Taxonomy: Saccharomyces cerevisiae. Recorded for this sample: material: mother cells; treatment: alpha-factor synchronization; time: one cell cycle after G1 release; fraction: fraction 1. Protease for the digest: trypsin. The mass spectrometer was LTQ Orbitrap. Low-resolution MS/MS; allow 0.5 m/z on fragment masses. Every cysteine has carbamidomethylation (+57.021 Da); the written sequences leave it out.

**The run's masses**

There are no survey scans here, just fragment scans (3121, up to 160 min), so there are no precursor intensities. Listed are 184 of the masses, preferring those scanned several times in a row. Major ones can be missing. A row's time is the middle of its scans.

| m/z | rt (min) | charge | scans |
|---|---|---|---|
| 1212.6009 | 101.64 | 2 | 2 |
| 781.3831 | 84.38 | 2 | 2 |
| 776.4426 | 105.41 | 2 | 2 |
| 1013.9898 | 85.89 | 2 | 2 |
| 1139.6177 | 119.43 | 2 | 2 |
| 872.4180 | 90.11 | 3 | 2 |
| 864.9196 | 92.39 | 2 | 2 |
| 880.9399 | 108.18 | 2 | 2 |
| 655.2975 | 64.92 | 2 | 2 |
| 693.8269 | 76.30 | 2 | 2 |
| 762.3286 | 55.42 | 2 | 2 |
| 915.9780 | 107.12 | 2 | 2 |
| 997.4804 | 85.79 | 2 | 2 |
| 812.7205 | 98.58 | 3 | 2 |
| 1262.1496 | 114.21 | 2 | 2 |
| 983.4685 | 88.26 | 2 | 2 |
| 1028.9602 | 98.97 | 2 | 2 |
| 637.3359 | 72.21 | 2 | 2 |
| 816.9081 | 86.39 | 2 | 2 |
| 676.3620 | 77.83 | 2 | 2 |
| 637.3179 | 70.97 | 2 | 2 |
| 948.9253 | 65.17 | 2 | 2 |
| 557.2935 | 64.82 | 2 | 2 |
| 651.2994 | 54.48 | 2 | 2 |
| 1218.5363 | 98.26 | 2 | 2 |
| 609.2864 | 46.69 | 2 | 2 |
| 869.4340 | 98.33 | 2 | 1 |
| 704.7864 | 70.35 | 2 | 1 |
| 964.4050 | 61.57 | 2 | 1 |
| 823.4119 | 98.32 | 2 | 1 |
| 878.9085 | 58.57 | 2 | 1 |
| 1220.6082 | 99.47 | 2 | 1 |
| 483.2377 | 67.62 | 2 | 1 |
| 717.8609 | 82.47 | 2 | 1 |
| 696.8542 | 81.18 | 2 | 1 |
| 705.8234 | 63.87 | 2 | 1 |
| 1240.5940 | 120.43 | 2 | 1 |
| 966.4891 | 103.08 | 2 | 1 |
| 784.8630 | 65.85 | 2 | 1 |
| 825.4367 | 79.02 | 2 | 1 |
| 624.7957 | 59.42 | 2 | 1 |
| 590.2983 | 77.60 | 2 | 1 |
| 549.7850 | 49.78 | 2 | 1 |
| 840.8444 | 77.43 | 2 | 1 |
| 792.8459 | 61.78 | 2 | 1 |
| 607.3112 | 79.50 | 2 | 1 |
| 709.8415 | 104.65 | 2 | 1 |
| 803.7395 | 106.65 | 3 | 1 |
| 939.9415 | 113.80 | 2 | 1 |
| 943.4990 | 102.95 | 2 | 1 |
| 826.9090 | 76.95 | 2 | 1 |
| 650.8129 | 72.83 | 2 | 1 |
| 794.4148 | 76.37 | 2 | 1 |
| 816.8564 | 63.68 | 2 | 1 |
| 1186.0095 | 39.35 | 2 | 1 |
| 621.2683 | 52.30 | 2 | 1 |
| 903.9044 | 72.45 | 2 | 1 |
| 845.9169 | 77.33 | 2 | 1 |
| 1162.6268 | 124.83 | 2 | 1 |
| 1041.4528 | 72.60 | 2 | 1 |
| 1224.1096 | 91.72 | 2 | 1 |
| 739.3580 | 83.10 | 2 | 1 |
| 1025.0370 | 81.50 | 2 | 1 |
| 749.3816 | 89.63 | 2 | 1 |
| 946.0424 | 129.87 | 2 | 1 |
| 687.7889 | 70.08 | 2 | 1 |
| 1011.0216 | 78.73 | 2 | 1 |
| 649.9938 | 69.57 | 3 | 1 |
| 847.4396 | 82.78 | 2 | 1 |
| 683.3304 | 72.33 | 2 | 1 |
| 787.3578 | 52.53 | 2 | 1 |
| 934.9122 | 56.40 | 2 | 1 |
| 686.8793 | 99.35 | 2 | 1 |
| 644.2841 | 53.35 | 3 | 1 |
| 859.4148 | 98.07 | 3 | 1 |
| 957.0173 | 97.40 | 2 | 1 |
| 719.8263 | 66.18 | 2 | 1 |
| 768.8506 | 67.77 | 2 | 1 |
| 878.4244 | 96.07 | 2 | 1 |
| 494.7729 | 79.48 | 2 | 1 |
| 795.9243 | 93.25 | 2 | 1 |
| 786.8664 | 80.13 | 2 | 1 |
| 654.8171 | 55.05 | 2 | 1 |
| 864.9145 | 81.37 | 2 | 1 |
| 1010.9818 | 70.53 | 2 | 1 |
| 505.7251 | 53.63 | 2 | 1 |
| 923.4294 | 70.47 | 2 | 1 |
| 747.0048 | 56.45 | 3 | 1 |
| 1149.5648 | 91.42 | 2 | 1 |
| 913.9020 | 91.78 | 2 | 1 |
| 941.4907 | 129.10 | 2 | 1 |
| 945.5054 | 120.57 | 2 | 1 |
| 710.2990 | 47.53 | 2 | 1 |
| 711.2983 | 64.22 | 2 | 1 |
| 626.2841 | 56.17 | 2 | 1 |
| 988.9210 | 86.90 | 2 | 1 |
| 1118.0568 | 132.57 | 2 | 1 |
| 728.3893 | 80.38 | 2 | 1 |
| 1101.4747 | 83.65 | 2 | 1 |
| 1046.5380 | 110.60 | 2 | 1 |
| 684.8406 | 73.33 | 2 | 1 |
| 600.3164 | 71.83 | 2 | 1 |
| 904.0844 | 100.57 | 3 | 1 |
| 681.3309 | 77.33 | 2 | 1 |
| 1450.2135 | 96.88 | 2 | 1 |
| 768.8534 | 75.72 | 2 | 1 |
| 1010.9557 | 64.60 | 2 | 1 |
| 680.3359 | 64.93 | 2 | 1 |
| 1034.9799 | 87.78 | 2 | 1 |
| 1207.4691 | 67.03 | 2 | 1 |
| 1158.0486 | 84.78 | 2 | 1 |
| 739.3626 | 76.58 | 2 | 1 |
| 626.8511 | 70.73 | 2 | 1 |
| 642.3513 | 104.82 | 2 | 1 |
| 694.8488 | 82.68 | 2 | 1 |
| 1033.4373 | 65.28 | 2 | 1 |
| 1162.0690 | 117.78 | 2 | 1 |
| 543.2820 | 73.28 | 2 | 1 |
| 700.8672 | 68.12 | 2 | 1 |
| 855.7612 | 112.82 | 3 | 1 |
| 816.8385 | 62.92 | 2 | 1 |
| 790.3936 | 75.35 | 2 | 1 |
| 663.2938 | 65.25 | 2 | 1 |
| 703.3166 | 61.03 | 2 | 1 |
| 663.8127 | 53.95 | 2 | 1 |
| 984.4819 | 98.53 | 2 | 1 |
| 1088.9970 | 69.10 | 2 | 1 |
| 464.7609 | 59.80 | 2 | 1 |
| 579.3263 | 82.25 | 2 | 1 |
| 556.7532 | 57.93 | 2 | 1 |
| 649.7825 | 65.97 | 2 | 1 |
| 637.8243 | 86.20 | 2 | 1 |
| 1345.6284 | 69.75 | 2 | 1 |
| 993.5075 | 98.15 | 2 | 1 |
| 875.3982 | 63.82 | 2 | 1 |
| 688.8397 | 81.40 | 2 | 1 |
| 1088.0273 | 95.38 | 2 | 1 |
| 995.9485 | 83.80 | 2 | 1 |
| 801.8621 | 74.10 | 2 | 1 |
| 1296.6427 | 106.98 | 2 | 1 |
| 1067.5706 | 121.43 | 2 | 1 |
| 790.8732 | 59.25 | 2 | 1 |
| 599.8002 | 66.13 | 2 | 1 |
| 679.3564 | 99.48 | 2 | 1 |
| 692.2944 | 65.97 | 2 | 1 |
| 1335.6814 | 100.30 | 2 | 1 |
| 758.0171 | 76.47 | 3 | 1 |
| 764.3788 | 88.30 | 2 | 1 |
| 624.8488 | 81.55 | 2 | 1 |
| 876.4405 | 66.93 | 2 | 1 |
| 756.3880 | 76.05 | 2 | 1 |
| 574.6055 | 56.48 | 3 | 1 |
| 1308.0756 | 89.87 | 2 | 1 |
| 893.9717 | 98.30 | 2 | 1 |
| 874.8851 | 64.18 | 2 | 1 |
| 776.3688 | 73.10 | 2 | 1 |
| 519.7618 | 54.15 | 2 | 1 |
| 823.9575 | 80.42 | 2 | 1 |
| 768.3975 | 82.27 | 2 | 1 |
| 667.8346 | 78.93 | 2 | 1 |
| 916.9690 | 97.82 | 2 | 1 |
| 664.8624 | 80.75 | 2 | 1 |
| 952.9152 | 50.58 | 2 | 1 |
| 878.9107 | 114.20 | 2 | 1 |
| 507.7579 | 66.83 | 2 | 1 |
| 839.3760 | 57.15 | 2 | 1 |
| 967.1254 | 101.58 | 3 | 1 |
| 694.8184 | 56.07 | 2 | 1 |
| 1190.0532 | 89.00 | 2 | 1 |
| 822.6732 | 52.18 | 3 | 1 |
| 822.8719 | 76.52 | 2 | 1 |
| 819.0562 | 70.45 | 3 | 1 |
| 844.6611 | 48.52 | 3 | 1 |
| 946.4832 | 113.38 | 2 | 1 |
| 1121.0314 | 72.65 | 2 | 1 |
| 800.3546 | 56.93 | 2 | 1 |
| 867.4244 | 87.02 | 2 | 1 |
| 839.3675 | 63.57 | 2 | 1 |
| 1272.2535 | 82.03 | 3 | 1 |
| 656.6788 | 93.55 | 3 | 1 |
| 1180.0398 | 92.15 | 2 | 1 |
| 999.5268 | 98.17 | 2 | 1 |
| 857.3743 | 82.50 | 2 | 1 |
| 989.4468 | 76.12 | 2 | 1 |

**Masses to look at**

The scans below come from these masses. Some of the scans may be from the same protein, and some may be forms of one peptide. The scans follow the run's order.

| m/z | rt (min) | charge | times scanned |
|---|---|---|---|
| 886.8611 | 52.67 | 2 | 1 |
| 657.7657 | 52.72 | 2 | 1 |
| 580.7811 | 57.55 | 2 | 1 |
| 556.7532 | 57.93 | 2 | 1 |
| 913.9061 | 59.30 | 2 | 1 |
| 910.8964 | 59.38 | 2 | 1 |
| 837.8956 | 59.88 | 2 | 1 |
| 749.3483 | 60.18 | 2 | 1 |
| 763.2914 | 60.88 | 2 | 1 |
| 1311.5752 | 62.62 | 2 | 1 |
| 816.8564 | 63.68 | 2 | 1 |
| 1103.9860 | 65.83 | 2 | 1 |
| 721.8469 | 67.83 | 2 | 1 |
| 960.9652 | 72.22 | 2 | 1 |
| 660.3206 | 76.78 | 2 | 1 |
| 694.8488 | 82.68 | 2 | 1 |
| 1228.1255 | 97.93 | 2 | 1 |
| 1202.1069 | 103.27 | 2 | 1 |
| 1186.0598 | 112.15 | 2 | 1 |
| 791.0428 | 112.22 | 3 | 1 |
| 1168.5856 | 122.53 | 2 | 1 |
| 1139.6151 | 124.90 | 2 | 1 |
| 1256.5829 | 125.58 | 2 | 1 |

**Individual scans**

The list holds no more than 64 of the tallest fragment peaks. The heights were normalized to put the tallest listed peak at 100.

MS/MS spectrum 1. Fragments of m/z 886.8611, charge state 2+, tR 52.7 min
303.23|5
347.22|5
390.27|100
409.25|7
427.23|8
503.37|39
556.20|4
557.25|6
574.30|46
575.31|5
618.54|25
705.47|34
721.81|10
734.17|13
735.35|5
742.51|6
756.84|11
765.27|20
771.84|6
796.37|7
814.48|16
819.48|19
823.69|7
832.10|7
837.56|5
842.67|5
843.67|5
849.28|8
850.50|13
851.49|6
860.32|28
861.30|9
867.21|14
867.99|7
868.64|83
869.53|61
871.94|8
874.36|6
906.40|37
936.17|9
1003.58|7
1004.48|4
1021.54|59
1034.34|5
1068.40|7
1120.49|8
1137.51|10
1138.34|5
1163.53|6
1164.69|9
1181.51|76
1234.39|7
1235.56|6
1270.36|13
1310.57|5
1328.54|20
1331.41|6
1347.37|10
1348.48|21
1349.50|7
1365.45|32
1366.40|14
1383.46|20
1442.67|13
Best hit: ENSNFCDSNSDISQR
How sure: confident, 99%
From: Vacuole morphology and inheritance protein 14 (VAC14, Q06708)
Annotation: 390.27 (y3); 427.23 (b4-H2O); 503.37 (y4); 574.30 (b5-H2O); 618.54 (y5); 705.47 (y6); 721.81 (y12(2+)); 734.17 (b6-H2O); 765.27 (y13(2+)); 819.48 (y7); 849.28 (b7-H2O); 850.50 (b7-NH3); 851.49 (b7-NH3 iso1); 867.21 (b7); 906.40 (y8); 936.17 (b8-H2O); 1003.58 (y9-H2O); 1021.54 (y9); 1068.40 (b9); 1137.51 (b10-H2O); 1163.53 (y10-H2O); 1181.51 (y10); 1270.36 (b11); 1310.57 (y11-H2O); 1328.54 (y11); 1365.45 (b12-H2O); 1366.40 (b12-H2O iso1); 1383.46 (b12); 1442.67 (y12)

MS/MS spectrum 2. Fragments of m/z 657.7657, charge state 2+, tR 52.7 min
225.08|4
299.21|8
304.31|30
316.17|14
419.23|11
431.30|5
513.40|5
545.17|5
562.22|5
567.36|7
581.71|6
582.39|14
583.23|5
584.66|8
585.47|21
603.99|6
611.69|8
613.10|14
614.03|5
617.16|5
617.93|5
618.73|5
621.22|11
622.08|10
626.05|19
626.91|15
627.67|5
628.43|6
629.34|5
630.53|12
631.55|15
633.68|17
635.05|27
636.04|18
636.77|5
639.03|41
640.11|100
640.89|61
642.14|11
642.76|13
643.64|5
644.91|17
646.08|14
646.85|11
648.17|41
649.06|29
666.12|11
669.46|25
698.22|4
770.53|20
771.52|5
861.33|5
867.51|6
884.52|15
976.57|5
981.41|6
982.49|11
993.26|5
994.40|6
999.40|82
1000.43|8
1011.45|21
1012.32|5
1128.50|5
Best hit: WEDNTSYDER
How sure: confident, 99%
From: mRNA export factor GLE1 (GLE1, Q12315)
Annotation: 299.21 (b2-NH3); 304.31 (y2); 316.17 (b2); 419.23 (y3); 431.30 (b3); 582.39 (y4); 583.23 (y4 iso1); 628.43 (b5-H2O); 669.46 (y5); 770.53 (y6); 771.52 (y6 iso1); 867.51 (y7-NH3); 884.52 (y7); 982.49 (y8-NH3); 994.40 (b8-NH3); 999.40 (y8); 1000.43 (y8 iso1); 1011.45 (b8); 1012.32 (b8 iso1); 1128.50 (y9)

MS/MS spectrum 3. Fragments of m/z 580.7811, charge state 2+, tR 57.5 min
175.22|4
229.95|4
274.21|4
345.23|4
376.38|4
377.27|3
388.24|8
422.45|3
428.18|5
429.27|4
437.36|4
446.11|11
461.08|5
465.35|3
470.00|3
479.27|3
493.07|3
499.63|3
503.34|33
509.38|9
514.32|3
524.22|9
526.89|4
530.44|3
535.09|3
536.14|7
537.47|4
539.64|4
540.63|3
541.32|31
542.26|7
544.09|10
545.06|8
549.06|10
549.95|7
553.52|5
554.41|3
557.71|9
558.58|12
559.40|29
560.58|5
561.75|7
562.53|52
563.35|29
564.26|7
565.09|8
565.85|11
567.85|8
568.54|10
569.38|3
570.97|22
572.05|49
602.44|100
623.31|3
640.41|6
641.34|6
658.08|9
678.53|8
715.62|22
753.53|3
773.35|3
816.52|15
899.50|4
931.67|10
Best hit: DNDTIVDNVR
How sure: confident, 99%
From: Ribosomal lysine N-methyltransferase 1 (RKM1, Q08961)
Annotation: 175.22 (y1); 274.21 (y2); 345.23 (b3); 388.24 (y3); 428.18 (b4-H2O); 446.11 (b4); 503.34 (y4); 541.32 (b5-H2O); 559.40 (b5); 560.58 (b5 iso1); 572.05 (prec-H2O(2+)); 602.44 (y5); 640.41 (b6-H2O); 641.34 (b6-NH3); 715.62 (y6); 773.35 (b7); 816.52 (y7); 931.67 (y8)

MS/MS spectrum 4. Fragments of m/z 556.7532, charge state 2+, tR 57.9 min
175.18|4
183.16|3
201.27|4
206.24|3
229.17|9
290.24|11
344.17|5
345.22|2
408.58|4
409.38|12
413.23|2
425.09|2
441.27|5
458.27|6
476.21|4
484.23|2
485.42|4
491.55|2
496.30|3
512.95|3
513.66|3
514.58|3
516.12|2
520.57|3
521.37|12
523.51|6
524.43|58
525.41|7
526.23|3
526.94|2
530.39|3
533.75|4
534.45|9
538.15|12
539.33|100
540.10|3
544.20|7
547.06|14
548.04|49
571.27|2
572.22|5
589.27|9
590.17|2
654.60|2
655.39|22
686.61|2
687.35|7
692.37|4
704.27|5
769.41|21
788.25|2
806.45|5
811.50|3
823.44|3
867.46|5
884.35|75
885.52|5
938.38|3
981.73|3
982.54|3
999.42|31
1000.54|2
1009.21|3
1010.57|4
Best hit: IDDNMDLDR[Label:13C(6)]
How sure: confident, 99%
From: Translation initiation factor eIF2B subunit epsilon (GCD6, P32501)
Annotation: 201.27 (a2); 229.17 (b2); 344.17 (b3); 409.38 (y3); 441.27 (b4-NH3); 458.27 (b4); 524.43 (y4); 525.41 (y4 iso1); 548.04 (prec-H2O(2+)); 571.27 (b5-H2O); 572.22 (b5-NH3); 589.27 (b5); 590.17 (b5 iso1); 655.39 (y5); 687.35 (b6-NH3); 704.27 (b6); 769.41 (y6); 867.46 (y7-NH3); 884.35 (y7); 885.52 (y7 iso1); 999.42 (y8); 1000.54 (y8 iso1)

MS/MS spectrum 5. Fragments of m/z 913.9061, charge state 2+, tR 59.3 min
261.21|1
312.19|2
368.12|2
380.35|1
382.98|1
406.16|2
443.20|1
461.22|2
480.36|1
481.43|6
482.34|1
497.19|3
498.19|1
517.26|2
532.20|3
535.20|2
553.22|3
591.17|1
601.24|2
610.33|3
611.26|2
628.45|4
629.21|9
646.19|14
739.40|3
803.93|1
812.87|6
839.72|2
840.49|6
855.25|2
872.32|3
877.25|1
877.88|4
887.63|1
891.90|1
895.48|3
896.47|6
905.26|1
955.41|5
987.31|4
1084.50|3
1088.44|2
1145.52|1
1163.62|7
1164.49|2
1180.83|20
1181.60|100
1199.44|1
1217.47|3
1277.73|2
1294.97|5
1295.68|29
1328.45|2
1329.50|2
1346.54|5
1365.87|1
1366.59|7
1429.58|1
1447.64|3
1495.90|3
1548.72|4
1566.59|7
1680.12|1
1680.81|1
Best hit: AMEEANPEDTEETLNK[Label:13C(6)]
How sure: confident, 99%
From: 1,3-beta-glucan synthase component FKS1 (FKS1, P38631)
Annotation: 461.22 (b4); 481.43 (y4); 482.34 (y4 iso1); 532.20 (b5); 610.33 (y5); 629.21 (b6-NH3); 646.19 (b6); 739.40 (y6); 812.87 (y14(2+)); 840.49 (y7); 872.32 (b8); 955.41 (y8); 987.31 (b9); 1084.50 (y9); 1088.44 (b10); 1163.62 (y10-H2O); 1181.60 (y10); 1217.47 (b11); 1295.68 (y11); 1328.45 (b12-H2O); 1346.54 (b12); 1366.59 (y12); 1447.64 (b13)

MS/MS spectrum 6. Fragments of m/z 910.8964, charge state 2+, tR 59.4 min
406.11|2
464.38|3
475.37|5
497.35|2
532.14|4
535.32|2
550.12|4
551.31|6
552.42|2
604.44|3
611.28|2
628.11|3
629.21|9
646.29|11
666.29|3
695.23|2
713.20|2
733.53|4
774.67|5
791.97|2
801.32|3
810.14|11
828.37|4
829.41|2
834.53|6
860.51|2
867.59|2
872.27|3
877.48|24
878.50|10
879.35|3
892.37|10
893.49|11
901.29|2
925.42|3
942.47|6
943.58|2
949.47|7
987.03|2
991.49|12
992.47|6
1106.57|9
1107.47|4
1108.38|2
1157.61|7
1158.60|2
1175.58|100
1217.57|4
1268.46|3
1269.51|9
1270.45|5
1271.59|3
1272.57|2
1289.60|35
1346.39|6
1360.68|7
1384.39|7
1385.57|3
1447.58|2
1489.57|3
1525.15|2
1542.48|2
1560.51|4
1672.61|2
Compared with scan 5, this peptide measures about 6.02 Da lighter. The peaks in common include scan 5's b5, b6, b8, b11, b12 and b13. Shifted by that mass: scan 5's y5 to 604.44, y6 to 733.53, y7 to 834.53, y8 to 949.47, y10 to 1175.58.
Best hit: AMEEANPEDTEETLNK
How sure: confident, 99%
From: 1,3-beta-glucan synthase component FKS1 (FKS1, P38631)
Annotation: 532.14 (b5); 604.44 (y5); 629.21 (b6-NH3); 646.29 (b6); 733.53 (y6); 810.14 (y14(2+)); 834.53 (y7); 872.27 (b8); 949.47 (y8); 1157.61 (y10-H2O); 1175.58 (y10); 1217.57 (b11); 1289.60 (y11); 1346.39 (b12); 1360.68 (y12); 1447.58 (b13); 1489.57 (y13)

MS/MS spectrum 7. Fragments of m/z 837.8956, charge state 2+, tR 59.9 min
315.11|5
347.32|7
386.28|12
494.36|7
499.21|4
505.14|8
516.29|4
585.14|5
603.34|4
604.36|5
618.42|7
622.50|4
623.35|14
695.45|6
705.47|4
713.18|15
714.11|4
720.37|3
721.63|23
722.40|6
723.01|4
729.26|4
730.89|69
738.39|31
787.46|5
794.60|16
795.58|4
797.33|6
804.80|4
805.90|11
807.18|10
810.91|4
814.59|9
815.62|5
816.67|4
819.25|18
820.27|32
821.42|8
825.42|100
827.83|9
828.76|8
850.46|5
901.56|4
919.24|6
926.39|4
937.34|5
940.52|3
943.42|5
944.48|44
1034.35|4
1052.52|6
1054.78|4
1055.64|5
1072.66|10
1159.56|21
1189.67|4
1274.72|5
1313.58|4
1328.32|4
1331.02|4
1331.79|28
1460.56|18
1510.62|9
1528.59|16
Best hit: TIEGDSQLSDEM[Oxidation]SIK[Label:13C(6)]
How sure: confident, 99%
From: Clustered mitochondria protein 1 (CLU1, Q03690)
Annotation: 516.29 (b5); 585.14 (b6-H2O); 603.34 (b6); 713.18 (b7-H2O); 714.11 (b7-H2O iso1); 730.89 (y13(2+)); 787.46 (y14(2+)); 926.39 (y8-H2O); 944.48 (y8); 1055.64 (y9-NH3); 1072.66 (y9); 1159.56 (y10); 1274.72 (y11); 1313.58 (y12-H2O); 1331.79 (y12); 1460.56 (y13)

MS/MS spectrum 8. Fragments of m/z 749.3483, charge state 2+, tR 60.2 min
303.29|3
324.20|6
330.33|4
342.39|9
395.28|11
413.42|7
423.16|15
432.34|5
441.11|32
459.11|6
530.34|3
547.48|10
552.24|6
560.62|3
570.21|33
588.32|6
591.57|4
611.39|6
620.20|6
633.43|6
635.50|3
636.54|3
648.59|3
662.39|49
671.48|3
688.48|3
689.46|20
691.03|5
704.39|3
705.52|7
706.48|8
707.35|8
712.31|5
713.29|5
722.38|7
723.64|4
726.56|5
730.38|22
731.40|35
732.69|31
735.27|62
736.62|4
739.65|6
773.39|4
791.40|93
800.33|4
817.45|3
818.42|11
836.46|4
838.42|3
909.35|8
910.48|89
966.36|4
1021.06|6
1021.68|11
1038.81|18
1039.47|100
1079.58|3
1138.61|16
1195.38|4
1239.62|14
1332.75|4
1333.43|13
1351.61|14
Best hit: EETVELEDDEGVK[Label:13C(6)]
How sure: doubtful, 30%
From: Cell division control protein 11 (CDC11, P32458), if the peptide is right
Annotation: 342.39 (b3-H2O); 441.11 (b4-H2O); 459.11 (b4); 570.21 (b5-H2O or y10(2+)); 588.32 (b5); 910.48 (y8); 1039.47 (y9); 1138.61 (y10); 1239.62 (y11); 1351.61 (y12-NH3)

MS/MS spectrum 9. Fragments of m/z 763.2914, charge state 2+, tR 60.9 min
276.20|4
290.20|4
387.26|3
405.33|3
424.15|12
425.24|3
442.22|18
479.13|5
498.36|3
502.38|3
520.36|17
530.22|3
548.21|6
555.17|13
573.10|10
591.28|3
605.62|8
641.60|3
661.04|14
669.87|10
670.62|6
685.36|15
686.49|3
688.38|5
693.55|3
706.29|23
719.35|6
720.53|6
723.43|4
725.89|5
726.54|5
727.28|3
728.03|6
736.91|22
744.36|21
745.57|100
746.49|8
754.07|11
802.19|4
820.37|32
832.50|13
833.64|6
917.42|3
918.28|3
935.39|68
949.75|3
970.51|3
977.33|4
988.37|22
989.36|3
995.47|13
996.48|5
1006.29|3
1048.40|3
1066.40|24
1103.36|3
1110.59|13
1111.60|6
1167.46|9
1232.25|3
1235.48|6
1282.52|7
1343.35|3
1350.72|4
Best hit: ENDTMDNWDEEK
How sure: confident, 99%
From: Translation machinery-associated protein 46 (TMA46, Q12000)
Annotation: 276.20 (y2); 387.26 (y3-H2O); 405.33 (y3); 442.22 (b4-H2O); 520.36 (y4); 573.10 (b5-H2O); 591.28 (b5); 706.29 (y5 or b6); 754.07 (prec-H2O(2+)); 802.19 (b7-H2O); 820.37 (y6); 917.42 (y7-H2O); 918.28 (y7-NH3); 935.39 (y7); 988.37 (b8-H2O); 1006.29 (b8); 1048.40 (y8-H2O); 1066.40 (y8); 1103.36 (b9-H2O); 1167.46 (y9); 1282.52 (y10)

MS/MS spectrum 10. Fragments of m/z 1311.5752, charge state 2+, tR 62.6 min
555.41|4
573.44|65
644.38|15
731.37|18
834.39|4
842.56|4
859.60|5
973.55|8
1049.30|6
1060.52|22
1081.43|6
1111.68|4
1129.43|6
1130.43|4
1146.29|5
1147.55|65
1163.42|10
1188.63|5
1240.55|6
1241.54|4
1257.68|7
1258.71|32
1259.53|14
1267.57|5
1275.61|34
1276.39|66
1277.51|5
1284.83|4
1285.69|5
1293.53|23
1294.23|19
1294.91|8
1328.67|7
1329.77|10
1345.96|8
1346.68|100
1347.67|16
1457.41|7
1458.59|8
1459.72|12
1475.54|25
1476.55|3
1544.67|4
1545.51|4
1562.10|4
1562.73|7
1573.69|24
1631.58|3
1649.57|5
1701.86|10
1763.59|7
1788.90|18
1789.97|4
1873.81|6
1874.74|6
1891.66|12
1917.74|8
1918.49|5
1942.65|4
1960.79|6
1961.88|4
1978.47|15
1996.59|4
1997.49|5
Best hit: MDVDEDESQNIAQSSNQSAPVETK
How sure: confident, 99%
From: RING-box protein HRT1 (HRT1, Q08273)
Annotation: 555.41 (y5-H2O); 573.44 (y5); 644.38 (y6); 731.37 (y7); 834.39 (b7); 859.60 (y8); 973.55 (y9); 1049.30 (b9); 1060.52 (y10); 1081.43 (y20(2+)); 1146.29 (b10-NH3); 1147.55 (y11); 1163.42 (b10); 1188.63 (y22(2+)); 1257.68 (y12-H2O); 1275.61 (y12); 1276.39 (b11); 1277.51 (b11 iso1); 1328.67 (y13-H2O); 1346.68 (y13); 1347.67 (y13 iso1); 1458.59 (b13-NH3); 1459.72 (y14); 1475.54 (b13); 1476.55 (b13 iso1); 1544.67 (b14-H2O); 1545.51 (b14-NH3); 1562.73 (b14); 1573.69 (y15); 1631.58 (b15-H2O); 1649.57 (b15); 1701.86 (y16); 1763.59 (b16); 1788.90 (y17); 1789.97 (y17 iso1); 1873.81 (b17-H2O); 1891.66 (b17); 1960.79 (b18-H2O)

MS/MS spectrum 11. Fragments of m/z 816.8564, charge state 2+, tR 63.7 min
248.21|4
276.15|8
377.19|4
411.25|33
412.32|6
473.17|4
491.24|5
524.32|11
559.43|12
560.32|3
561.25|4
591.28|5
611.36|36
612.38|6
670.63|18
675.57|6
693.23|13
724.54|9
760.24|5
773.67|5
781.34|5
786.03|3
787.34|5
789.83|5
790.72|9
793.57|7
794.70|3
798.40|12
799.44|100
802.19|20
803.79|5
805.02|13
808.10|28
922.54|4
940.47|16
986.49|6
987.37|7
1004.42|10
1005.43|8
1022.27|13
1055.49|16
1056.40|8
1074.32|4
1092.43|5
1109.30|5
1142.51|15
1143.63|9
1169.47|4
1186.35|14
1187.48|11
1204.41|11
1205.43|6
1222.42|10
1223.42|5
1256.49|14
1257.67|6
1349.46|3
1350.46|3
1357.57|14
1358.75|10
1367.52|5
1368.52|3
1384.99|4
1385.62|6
Best hit: CDTNSDESLSIYTK
How sure: confident, 99%
From: Anthranilate phosphoribosyltransferase (TRP4, P07285)
Annotation: 248.21 (y2); 276.15 (b2); 377.19 (b3); 411.25 (y3); 412.32 (y3 iso1); 473.17 (b4-H2O); 491.24 (b4); 524.32 (y4); 561.25 (b5-NH3); 611.36 (y5); 612.38 (y5 iso1); 693.23 (b6); 724.54 (y6); 808.10 (prec-H2O(2+)); 922.54 (y8-H2O); 940.47 (y8); 1004.42 (b9-H2O); 1022.27 (b9); 1055.49 (y9); 1056.40 (y9 iso1); 1092.43 (b10-NH3); 1109.30 (b10); 1142.51 (y10); 1143.63 (y10 iso1); 1204.41 (b11-H2O); 1222.42 (b11); 1223.42 (b11 iso1); 1256.49 (y11); 1257.67 (y11 iso1); 1357.57 (y12); 1358.75 (y12 iso1); 1367.52 (b12-H2O); 1385.62 (b12)

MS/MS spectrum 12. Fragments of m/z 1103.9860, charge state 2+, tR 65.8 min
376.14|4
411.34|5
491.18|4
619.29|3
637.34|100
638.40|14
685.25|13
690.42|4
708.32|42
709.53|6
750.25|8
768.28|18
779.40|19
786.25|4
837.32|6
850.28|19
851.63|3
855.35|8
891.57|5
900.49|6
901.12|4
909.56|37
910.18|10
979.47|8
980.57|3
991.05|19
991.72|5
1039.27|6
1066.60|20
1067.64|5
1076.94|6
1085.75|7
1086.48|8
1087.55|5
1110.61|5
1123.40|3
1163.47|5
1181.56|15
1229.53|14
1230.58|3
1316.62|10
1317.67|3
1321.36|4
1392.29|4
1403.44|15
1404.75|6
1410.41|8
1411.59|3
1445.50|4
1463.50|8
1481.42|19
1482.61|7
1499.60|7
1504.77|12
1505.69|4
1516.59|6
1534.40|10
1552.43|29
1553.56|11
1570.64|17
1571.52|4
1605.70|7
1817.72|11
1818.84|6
Best hit: EPYPDTTSSYSEAAAPEYTK
How sure: confident, 99%
From: THO complex subunit 2 (THO2, P53552)
Annotation: 411.34 (y3); 619.29 (y5-H2O); 637.34 (y5); 638.40 (y5 iso1); 685.25 (b6-H2O); 690.42 (y6-H2O); 708.32 (y6); 779.40 (y7); 786.25 (b7-H2O); 850.28 (y8); 900.49 (y17-H2O(2+)); 909.56 (y17(2+)); 979.47 (y9); 980.57 (y9 iso1); 991.05 (y18(2+)); 1066.60 (y10); 1067.64 (y10 iso1); 1123.40 (b10-H2O); 1229.53 (y11); 1230.58 (y11 iso1); 1316.62 (y12); 1317.67 (y12 iso1); 1403.44 (y13); 1499.60 (b14); 1504.77 (y14); 1505.69 (y14 iso1); 1570.64 (b15); 1571.52 (b15 iso1); 1605.70 (y15); 1817.72 (y17); 1818.84 (y17 iso1)

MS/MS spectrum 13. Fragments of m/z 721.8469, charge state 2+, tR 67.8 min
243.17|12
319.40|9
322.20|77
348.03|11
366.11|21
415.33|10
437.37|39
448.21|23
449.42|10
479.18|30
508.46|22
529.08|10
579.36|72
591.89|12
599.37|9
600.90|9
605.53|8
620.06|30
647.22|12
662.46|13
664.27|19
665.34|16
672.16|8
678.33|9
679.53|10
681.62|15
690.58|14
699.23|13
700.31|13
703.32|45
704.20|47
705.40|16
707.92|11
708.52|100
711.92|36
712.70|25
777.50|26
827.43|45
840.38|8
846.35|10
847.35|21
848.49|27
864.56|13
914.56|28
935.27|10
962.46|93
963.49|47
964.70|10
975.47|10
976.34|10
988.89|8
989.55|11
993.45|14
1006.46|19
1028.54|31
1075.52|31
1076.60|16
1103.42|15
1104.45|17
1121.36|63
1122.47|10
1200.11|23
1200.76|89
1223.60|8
Best hit: IEGDNSLEAADFR[Label:13C(6)]
How sure: tentative, 45%
From: 1,3-beta-glucan synthase component FKS1 (FKS1, P38631) (or a close relative), if the peptide is right
Annotation: 243.17 (b2); 415.33 (b4); 529.08 (b5); 600.90 (y11(2+)); 827.43 (y7); 840.38 (b8-H2O); 914.56 (y8); 1028.54 (y9); 1200.76 (y11)

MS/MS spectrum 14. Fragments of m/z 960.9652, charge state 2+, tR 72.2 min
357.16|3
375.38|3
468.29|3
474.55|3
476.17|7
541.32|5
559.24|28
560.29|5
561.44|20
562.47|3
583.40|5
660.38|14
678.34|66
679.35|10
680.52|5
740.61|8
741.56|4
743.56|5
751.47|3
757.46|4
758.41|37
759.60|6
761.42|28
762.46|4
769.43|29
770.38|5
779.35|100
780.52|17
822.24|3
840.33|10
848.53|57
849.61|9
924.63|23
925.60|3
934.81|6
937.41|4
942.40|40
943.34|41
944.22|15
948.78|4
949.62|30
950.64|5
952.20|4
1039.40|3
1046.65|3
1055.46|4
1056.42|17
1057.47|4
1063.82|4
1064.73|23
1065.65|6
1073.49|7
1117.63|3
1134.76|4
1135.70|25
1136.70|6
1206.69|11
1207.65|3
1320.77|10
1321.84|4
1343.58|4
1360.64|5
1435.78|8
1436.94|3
Best hit: QDEIDNAADTPALSVAER[Label:13C(6)]
How sure: confident, 99%
From: DNA polymerase alpha catalytic subunit A (POL1, P13382)
Annotation: 468.29 (b4-H2O); 583.40 (b5-H2O); 680.52 (y6); 751.47 (y7); 758.41 (a7); 769.43 (b7-NH3); 770.38 (b7-NH3 iso1); 840.33 (b8-NH3); 848.53 (y8); 849.61 (y8 iso1); 949.62 (y9); 950.64 (y9 iso1); 952.20 (prec-H2O(2+)); 1046.65 (y10-H2O); 1055.46 (b10-H2O); 1056.42 (b10-NH3); 1057.47 (b10-NH3 iso1); 1064.73 (y10); 1065.65 (y10 iso1); 1073.49 (b10); 1117.63 (y11-H2O); 1135.70 (y11); 1136.70 (y11 iso1); 1206.69 (y12); 1207.65 (y12 iso1); 1320.77 (y13); 1321.84 (y13 iso1); 1435.78 (y14); 1436.94 (y14 iso1)

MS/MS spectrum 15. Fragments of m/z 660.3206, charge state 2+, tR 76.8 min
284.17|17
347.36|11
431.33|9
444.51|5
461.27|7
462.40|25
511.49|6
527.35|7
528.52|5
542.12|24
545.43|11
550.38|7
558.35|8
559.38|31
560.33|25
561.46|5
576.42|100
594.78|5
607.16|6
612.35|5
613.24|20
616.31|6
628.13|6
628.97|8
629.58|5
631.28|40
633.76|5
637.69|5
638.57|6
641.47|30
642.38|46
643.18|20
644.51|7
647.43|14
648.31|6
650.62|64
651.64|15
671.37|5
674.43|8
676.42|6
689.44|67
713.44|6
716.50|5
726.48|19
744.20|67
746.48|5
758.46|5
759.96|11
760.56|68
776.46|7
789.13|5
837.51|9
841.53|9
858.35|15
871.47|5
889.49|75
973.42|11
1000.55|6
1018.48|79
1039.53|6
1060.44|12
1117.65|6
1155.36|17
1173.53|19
Best hit: DSVEEAINDSIK
How sure: confident, 99%
From: UBX domain-containing protein 7 (UBX7, P38349)
Annotation: 284.17 (b3-H2O); 347.36 (y3); 431.33 (b4); 462.40 (y4); 542.12 (b5-H2O); 558.35 (y5-H2O); 559.38 (y10(2+)); 576.42 (y5); 613.24 (b6-H2O); 631.28 (b6); 671.37 (y6-H2O); 689.44 (y6); 760.56 (y7); 858.35 (b8); 871.47 (y8-H2O); 889.49 (y8); 973.42 (b9); 1000.55 (y9-H2O); 1018.48 (y9); 1060.44 (b10); 1117.65 (y10); 1173.53 (b11)

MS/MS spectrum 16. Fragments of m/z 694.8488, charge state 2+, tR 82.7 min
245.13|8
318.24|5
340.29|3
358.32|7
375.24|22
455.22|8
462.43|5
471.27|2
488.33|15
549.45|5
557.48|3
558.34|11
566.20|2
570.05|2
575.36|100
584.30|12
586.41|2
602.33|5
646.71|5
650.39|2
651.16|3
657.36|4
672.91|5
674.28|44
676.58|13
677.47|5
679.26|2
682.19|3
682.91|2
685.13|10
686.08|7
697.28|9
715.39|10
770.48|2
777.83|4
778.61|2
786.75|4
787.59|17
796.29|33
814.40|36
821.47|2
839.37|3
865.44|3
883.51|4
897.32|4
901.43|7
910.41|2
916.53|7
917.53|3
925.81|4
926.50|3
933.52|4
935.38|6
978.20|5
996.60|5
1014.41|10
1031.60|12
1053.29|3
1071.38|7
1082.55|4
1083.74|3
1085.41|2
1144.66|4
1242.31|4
Best hit: EDIDELVSLGGNK
How sure: confident, 99%
From: Protein GTS1 (GTS1, P40956)
Annotation: 245.13 (b2); 318.24 (y3); 340.29 (b3-H2O); 375.24 (y4); 455.22 (b4-H2O); 471.27 (y5-NH3); 488.33 (y5); 558.34 (y6-NH3); 575.36 (y6); 584.30 (b5-H2O); 602.33 (b5); 657.36 (y7-NH3); 674.28 (y7); 697.28 (b6-H2O); 715.39 (b6); 770.48 (y8-NH3); 787.59 (y8); 796.29 (b7-H2O); 814.40 (b7); 883.51 (b8-H2O); 901.43 (b8); 916.53 (y9); 917.53 (y9 iso1); 996.60 (b9-H2O); 1014.41 (b9); 1031.60 (y10); 1144.66 (y11)

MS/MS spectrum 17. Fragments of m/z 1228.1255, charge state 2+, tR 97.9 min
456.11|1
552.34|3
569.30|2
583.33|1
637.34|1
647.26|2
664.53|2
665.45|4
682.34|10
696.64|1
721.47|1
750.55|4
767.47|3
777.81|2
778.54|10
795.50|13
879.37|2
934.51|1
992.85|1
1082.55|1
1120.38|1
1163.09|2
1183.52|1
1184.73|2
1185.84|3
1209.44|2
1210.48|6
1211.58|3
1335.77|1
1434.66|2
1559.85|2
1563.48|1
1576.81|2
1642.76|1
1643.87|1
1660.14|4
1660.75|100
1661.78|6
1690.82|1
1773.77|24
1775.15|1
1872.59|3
Best hit: LINELVIPENVTQLEEDETEK
How sure: fairly confident, 90%
From: Nucleolar complex protein 4 (NOC4, Q06512)
Annotation: 665.45 (b6-NH3); 682.34 (b6); 750.55 (y6); 767.47 (a7); 778.54 (b7-NH3); 795.50 (b7); 879.37 (y7); 1335.77 (b12); 1434.66 (y12); 1660.75 (y14); 1661.78 (y14 iso1); 1773.77 (y15)

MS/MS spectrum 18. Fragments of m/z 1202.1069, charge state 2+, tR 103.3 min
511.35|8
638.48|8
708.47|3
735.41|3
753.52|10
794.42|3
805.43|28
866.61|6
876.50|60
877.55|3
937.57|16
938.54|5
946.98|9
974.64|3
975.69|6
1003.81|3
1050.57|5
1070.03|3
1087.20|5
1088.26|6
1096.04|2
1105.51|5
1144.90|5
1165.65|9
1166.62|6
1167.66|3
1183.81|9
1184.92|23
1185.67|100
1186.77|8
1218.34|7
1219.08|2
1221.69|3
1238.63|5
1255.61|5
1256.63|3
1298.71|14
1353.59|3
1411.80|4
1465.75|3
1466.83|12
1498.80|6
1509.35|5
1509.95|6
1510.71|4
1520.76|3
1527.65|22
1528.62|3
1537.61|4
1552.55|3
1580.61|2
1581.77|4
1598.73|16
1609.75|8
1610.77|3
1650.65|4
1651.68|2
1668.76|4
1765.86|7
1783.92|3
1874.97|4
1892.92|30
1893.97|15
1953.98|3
Best hit: NYINDN[Deamidated]GLSLIPLVAPSTTDER
How sure: fairly confident, 90%
From: Tryptophan synthase (TRP5, P00931)
Annotation: 708.47 (y6); 735.41 (b6); 805.43 (y7); 876.50 (y8); 1105.51 (b10); 1185.67 (y11); 1186.77 (y11 iso1); 1298.71 (y12); 1498.80 (y14); 1509.95 (b14-H2O); 1527.65 (b14); 1528.62 (b14 iso1); 1581.77 (b15-NH3); 1598.73 (b15); 1783.92 (y17)

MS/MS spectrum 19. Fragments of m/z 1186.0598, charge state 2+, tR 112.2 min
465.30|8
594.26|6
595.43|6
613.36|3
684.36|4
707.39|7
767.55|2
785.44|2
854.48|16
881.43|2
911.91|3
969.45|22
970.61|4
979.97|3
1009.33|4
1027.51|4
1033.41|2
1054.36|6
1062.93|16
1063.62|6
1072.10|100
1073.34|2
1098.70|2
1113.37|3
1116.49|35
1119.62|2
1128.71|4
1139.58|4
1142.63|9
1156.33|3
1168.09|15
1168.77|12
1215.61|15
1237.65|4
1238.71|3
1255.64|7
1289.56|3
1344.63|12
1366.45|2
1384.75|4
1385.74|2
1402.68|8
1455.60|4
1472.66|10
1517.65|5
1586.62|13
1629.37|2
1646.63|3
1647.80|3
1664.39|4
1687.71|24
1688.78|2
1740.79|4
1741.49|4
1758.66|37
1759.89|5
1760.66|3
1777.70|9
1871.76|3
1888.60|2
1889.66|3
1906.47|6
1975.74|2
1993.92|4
Best hit: DLPSSIATNQEVFDFLESCAK
How sure: confident, 99%
From: Homocitrate dehydratase, mitochondrial (ACO2, P39533)
Annotation: 465.30 (y4); 594.26 (y5); 595.43 (b6-H2O); 613.36 (b6); 684.36 (b7); 707.39 (y6); 785.44 (b8); 854.48 (y7); 881.43 (b9-H2O); 969.45 (y8); 970.61 (y8 iso1); 979.97 (y17(2+)); 1027.51 (b10); 1062.93 (y19-H2O(2+)); 1072.10 (y19(2+)); 1116.49 (y9); 1119.62 (y20-H2O(2+)); 1139.58 (b11-NH3); 1215.61 (y10); 1237.65 (b12-H2O); 1255.64 (b12); 1344.63 (y11); 1384.75 (b13-H2O); 1402.68 (b13); 1455.60 (y12-NH3); 1472.66 (y12); 1517.65 (b14); 1586.62 (y13); 1687.71 (y14); 1688.78 (y14 iso1); 1740.79 (y15-H2O); 1758.66 (y15); 1777.70 (b16); 1871.76 (y16); 1993.92 (b18)

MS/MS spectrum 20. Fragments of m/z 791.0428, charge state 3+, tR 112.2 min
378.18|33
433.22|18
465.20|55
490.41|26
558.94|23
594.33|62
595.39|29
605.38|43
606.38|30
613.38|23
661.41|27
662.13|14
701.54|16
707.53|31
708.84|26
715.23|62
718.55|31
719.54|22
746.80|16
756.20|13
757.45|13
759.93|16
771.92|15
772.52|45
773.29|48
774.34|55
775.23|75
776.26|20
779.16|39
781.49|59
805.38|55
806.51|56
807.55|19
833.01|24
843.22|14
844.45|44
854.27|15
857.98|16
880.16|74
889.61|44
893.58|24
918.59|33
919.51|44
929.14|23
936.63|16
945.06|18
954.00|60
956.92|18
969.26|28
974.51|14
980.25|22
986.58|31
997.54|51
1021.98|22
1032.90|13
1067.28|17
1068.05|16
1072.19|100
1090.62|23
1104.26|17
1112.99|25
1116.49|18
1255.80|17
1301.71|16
The same neutral mass as scan 19, in a different charge state and at about the same time. Shared peaks include scan 19's y4, y5, y6, y7, y8, y9, y17(2+) and y19(2+).
Best hit: DLPSSIATNQEVFDFLESCAK
How sure: confident, 99%
From: Homocitrate dehydratase, mitochondrial (ACO2, P39533)
Annotation: 378.18 (y3); 465.20 (y4); 558.94 (y9(2+)); 594.33 (y5); 595.39 (y5 iso1); 613.38 (b6); 707.53 (y6); 757.45 (a8); 833.01 (b15(2+)); 844.45 (y14(2+)); 854.27 (y7); 880.16 (y15(2+)); 889.61 (b16(2+)); 936.63 (y16(2+)); 945.06 (b17-H2O(2+)); 954.00 (b17(2+)); 969.26 (y8); 980.25 (y17(2+)); 997.54 (b18(2+)); 1072.19 (y19(2+)); 1104.26 (b20-H2O(2+)); 1112.99 (b20(2+)); 1116.49 (y9); 1255.80 (b12)

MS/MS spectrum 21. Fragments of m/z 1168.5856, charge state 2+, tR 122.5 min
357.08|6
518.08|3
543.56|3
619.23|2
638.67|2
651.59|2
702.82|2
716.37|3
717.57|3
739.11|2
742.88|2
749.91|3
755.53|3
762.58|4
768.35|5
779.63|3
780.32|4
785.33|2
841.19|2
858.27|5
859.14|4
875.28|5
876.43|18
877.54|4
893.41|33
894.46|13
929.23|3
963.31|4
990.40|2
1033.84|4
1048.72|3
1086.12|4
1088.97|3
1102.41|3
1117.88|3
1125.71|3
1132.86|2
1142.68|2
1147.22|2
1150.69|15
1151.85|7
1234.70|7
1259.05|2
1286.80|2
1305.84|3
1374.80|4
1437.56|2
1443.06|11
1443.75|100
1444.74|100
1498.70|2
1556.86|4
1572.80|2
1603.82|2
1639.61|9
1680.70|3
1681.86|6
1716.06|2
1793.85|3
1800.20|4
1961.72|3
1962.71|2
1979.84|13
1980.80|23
Best hit: DFNCDQIPPFAFEVLSVPLK
How sure: confident, 99%
From: Ubiquitin carboxyl-terminal hydrolase 15 (UBP15, P50101)
Annotation: 357.08 (y3); 755.53 (y7); 780.32 (b6); 875.28 (b7-H2O); 876.43 (b7-NH3); 877.54 (b7-NH3 iso1); 893.41 (b7); 894.46 (b7 iso1); 990.40 (b8); 1234.70 (b10); 1443.75 (y13); 1444.74 (y13 iso1); 1556.86 (y14); 1680.70 (b14); 1793.85 (b15); 1979.84 (b17)

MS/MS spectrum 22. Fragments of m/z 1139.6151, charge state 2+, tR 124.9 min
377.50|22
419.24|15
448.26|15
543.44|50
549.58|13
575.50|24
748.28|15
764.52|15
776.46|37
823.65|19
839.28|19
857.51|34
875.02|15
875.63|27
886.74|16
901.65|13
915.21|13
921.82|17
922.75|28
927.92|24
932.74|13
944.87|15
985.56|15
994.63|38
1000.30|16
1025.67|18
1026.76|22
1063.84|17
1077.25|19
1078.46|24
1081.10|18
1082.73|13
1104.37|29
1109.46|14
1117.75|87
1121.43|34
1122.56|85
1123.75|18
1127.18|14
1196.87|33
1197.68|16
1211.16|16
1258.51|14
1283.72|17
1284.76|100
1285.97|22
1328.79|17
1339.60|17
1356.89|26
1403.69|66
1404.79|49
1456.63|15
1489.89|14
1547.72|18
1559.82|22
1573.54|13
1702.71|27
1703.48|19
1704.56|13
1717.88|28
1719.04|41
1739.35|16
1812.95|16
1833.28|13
Best hit: none found

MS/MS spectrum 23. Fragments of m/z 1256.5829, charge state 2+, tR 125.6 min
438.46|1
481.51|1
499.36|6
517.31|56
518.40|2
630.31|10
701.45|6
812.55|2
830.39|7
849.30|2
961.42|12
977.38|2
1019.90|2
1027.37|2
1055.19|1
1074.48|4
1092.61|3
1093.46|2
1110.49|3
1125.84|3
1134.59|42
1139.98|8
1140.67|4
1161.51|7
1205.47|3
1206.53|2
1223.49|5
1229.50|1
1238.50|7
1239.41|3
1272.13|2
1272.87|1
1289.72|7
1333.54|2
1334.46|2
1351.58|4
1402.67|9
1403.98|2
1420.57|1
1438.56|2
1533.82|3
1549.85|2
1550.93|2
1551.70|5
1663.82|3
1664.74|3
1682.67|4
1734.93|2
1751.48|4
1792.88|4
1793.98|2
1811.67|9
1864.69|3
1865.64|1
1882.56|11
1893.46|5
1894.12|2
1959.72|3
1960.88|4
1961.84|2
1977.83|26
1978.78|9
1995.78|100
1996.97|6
Best hit: DEPNYTENFIQSIMEAIPEGSK
How sure: confident, 99%
From: Phosphoglucomutase 2 (PGM2, P37012)
Annotation: 499.36 (y5-H2O); 517.31 (y5); 518.40 (y5 iso1); 630.31 (y6); 701.45 (y7); 830.39 (y8); 849.30 (b7); 961.42 (y9); 1074.48 (y10); 1110.49 (b9); 1134.59 (y20(2+)); 1161.51 (y11); 1205.47 (b10-H2O); 1223.49 (b10); 1289.72 (y12); 1333.54 (b11-H2O); 1351.58 (b11); 1402.67 (y13); 1420.57 (b12-H2O); 1438.56 (b12); 1549.85 (y14); 1550.93 (y14 iso1); 1551.70 (b13); 1663.82 (y15); 1664.74 (b14-H2O); 1682.67 (b14); 1792.88 (y16); 1793.98 (y16 iso1); 1811.67 (b15); 1864.69 (b16-H2O); 1865.64 (b16-H2O iso1); 1977.83 (b17-H2O); 1978.78 (b17-H2O iso1); 1995.78 (b17); 1996.97 (b17 iso1)

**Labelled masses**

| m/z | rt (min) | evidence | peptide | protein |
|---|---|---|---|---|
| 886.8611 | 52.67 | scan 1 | ENSNFCDSNSDISQR | VAC14 |
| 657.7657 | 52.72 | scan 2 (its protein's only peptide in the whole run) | WEDNTSYDER | GLE1 (rests on one peptide) |
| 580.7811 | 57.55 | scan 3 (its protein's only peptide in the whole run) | DNDTIVDNVR | RKM1 (rests on one peptide) |
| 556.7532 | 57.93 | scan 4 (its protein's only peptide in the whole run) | IDDNMDLDR[Label:13C(6)] | GCD6 (rests on one peptide) |
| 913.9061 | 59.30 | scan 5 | AMEEANPEDTEETLNK[Label:13C(6)] | FKS1 |
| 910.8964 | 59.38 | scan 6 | AMEEANPEDTEETLNK | FKS1 |
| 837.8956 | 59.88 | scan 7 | TIEGDSQLSDEM[Oxidation]SIK[Label:13C(6)] | CLU1 |
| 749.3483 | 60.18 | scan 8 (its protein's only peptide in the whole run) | EETVELEDDEGVK[Label:13C(6)] (only a guess) | CDC11, if the peptide is right (rests on one peptide) |
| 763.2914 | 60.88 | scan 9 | ENDTMDNWDEEK | TMA46 |
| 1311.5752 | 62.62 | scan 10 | MDVDEDESQNIAQSSNQSAPVETK | HRT1 |
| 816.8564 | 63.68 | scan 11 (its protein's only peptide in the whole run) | CDTNSDESLSIYTK | TRP4 (rests on one peptide) |
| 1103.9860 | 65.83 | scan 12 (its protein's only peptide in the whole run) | EPYPDTTSSYSEAAAPEYTK | THO2 (rests on one peptide) |
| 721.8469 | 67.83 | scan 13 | IEGDNSLEAADFR[Label:13C(6)] (only a guess) | FKS1 (or a close relative), if the peptide is right |
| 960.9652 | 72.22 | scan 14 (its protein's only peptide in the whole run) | QDEIDNAADTPALSVAER[Label:13C(6)] | POL1 (rests on one peptide) |
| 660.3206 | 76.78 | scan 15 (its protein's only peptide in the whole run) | DSVEEAINDSIK | UBX7 (rests on one peptide) |
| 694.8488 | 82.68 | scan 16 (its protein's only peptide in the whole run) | EDIDELVSLGGNK | GTS1 (rests on one peptide) |
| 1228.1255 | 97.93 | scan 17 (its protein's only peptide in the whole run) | LINELVIPENVTQLEEDETEK | NOC4 (rests on one peptide) |
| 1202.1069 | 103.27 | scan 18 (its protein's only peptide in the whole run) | NYINDN[Deamidated]GLSLIPLVAPSTTDER | TRP5 (rests on one peptide) |
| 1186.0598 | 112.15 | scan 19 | DLPSSIATNQEVFDFLESCAK | ACO2 |
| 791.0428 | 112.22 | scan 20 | DLPSSIATNQEVFDFLESCAK | ACO2 |
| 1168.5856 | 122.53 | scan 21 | DFNCDQIPPFAFEVLSVPLK | UBP15 |
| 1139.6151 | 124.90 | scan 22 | unlabelled | - |
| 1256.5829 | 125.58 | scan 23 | DEPNYTENFIQSIMEAIPEGSK | PGM2 |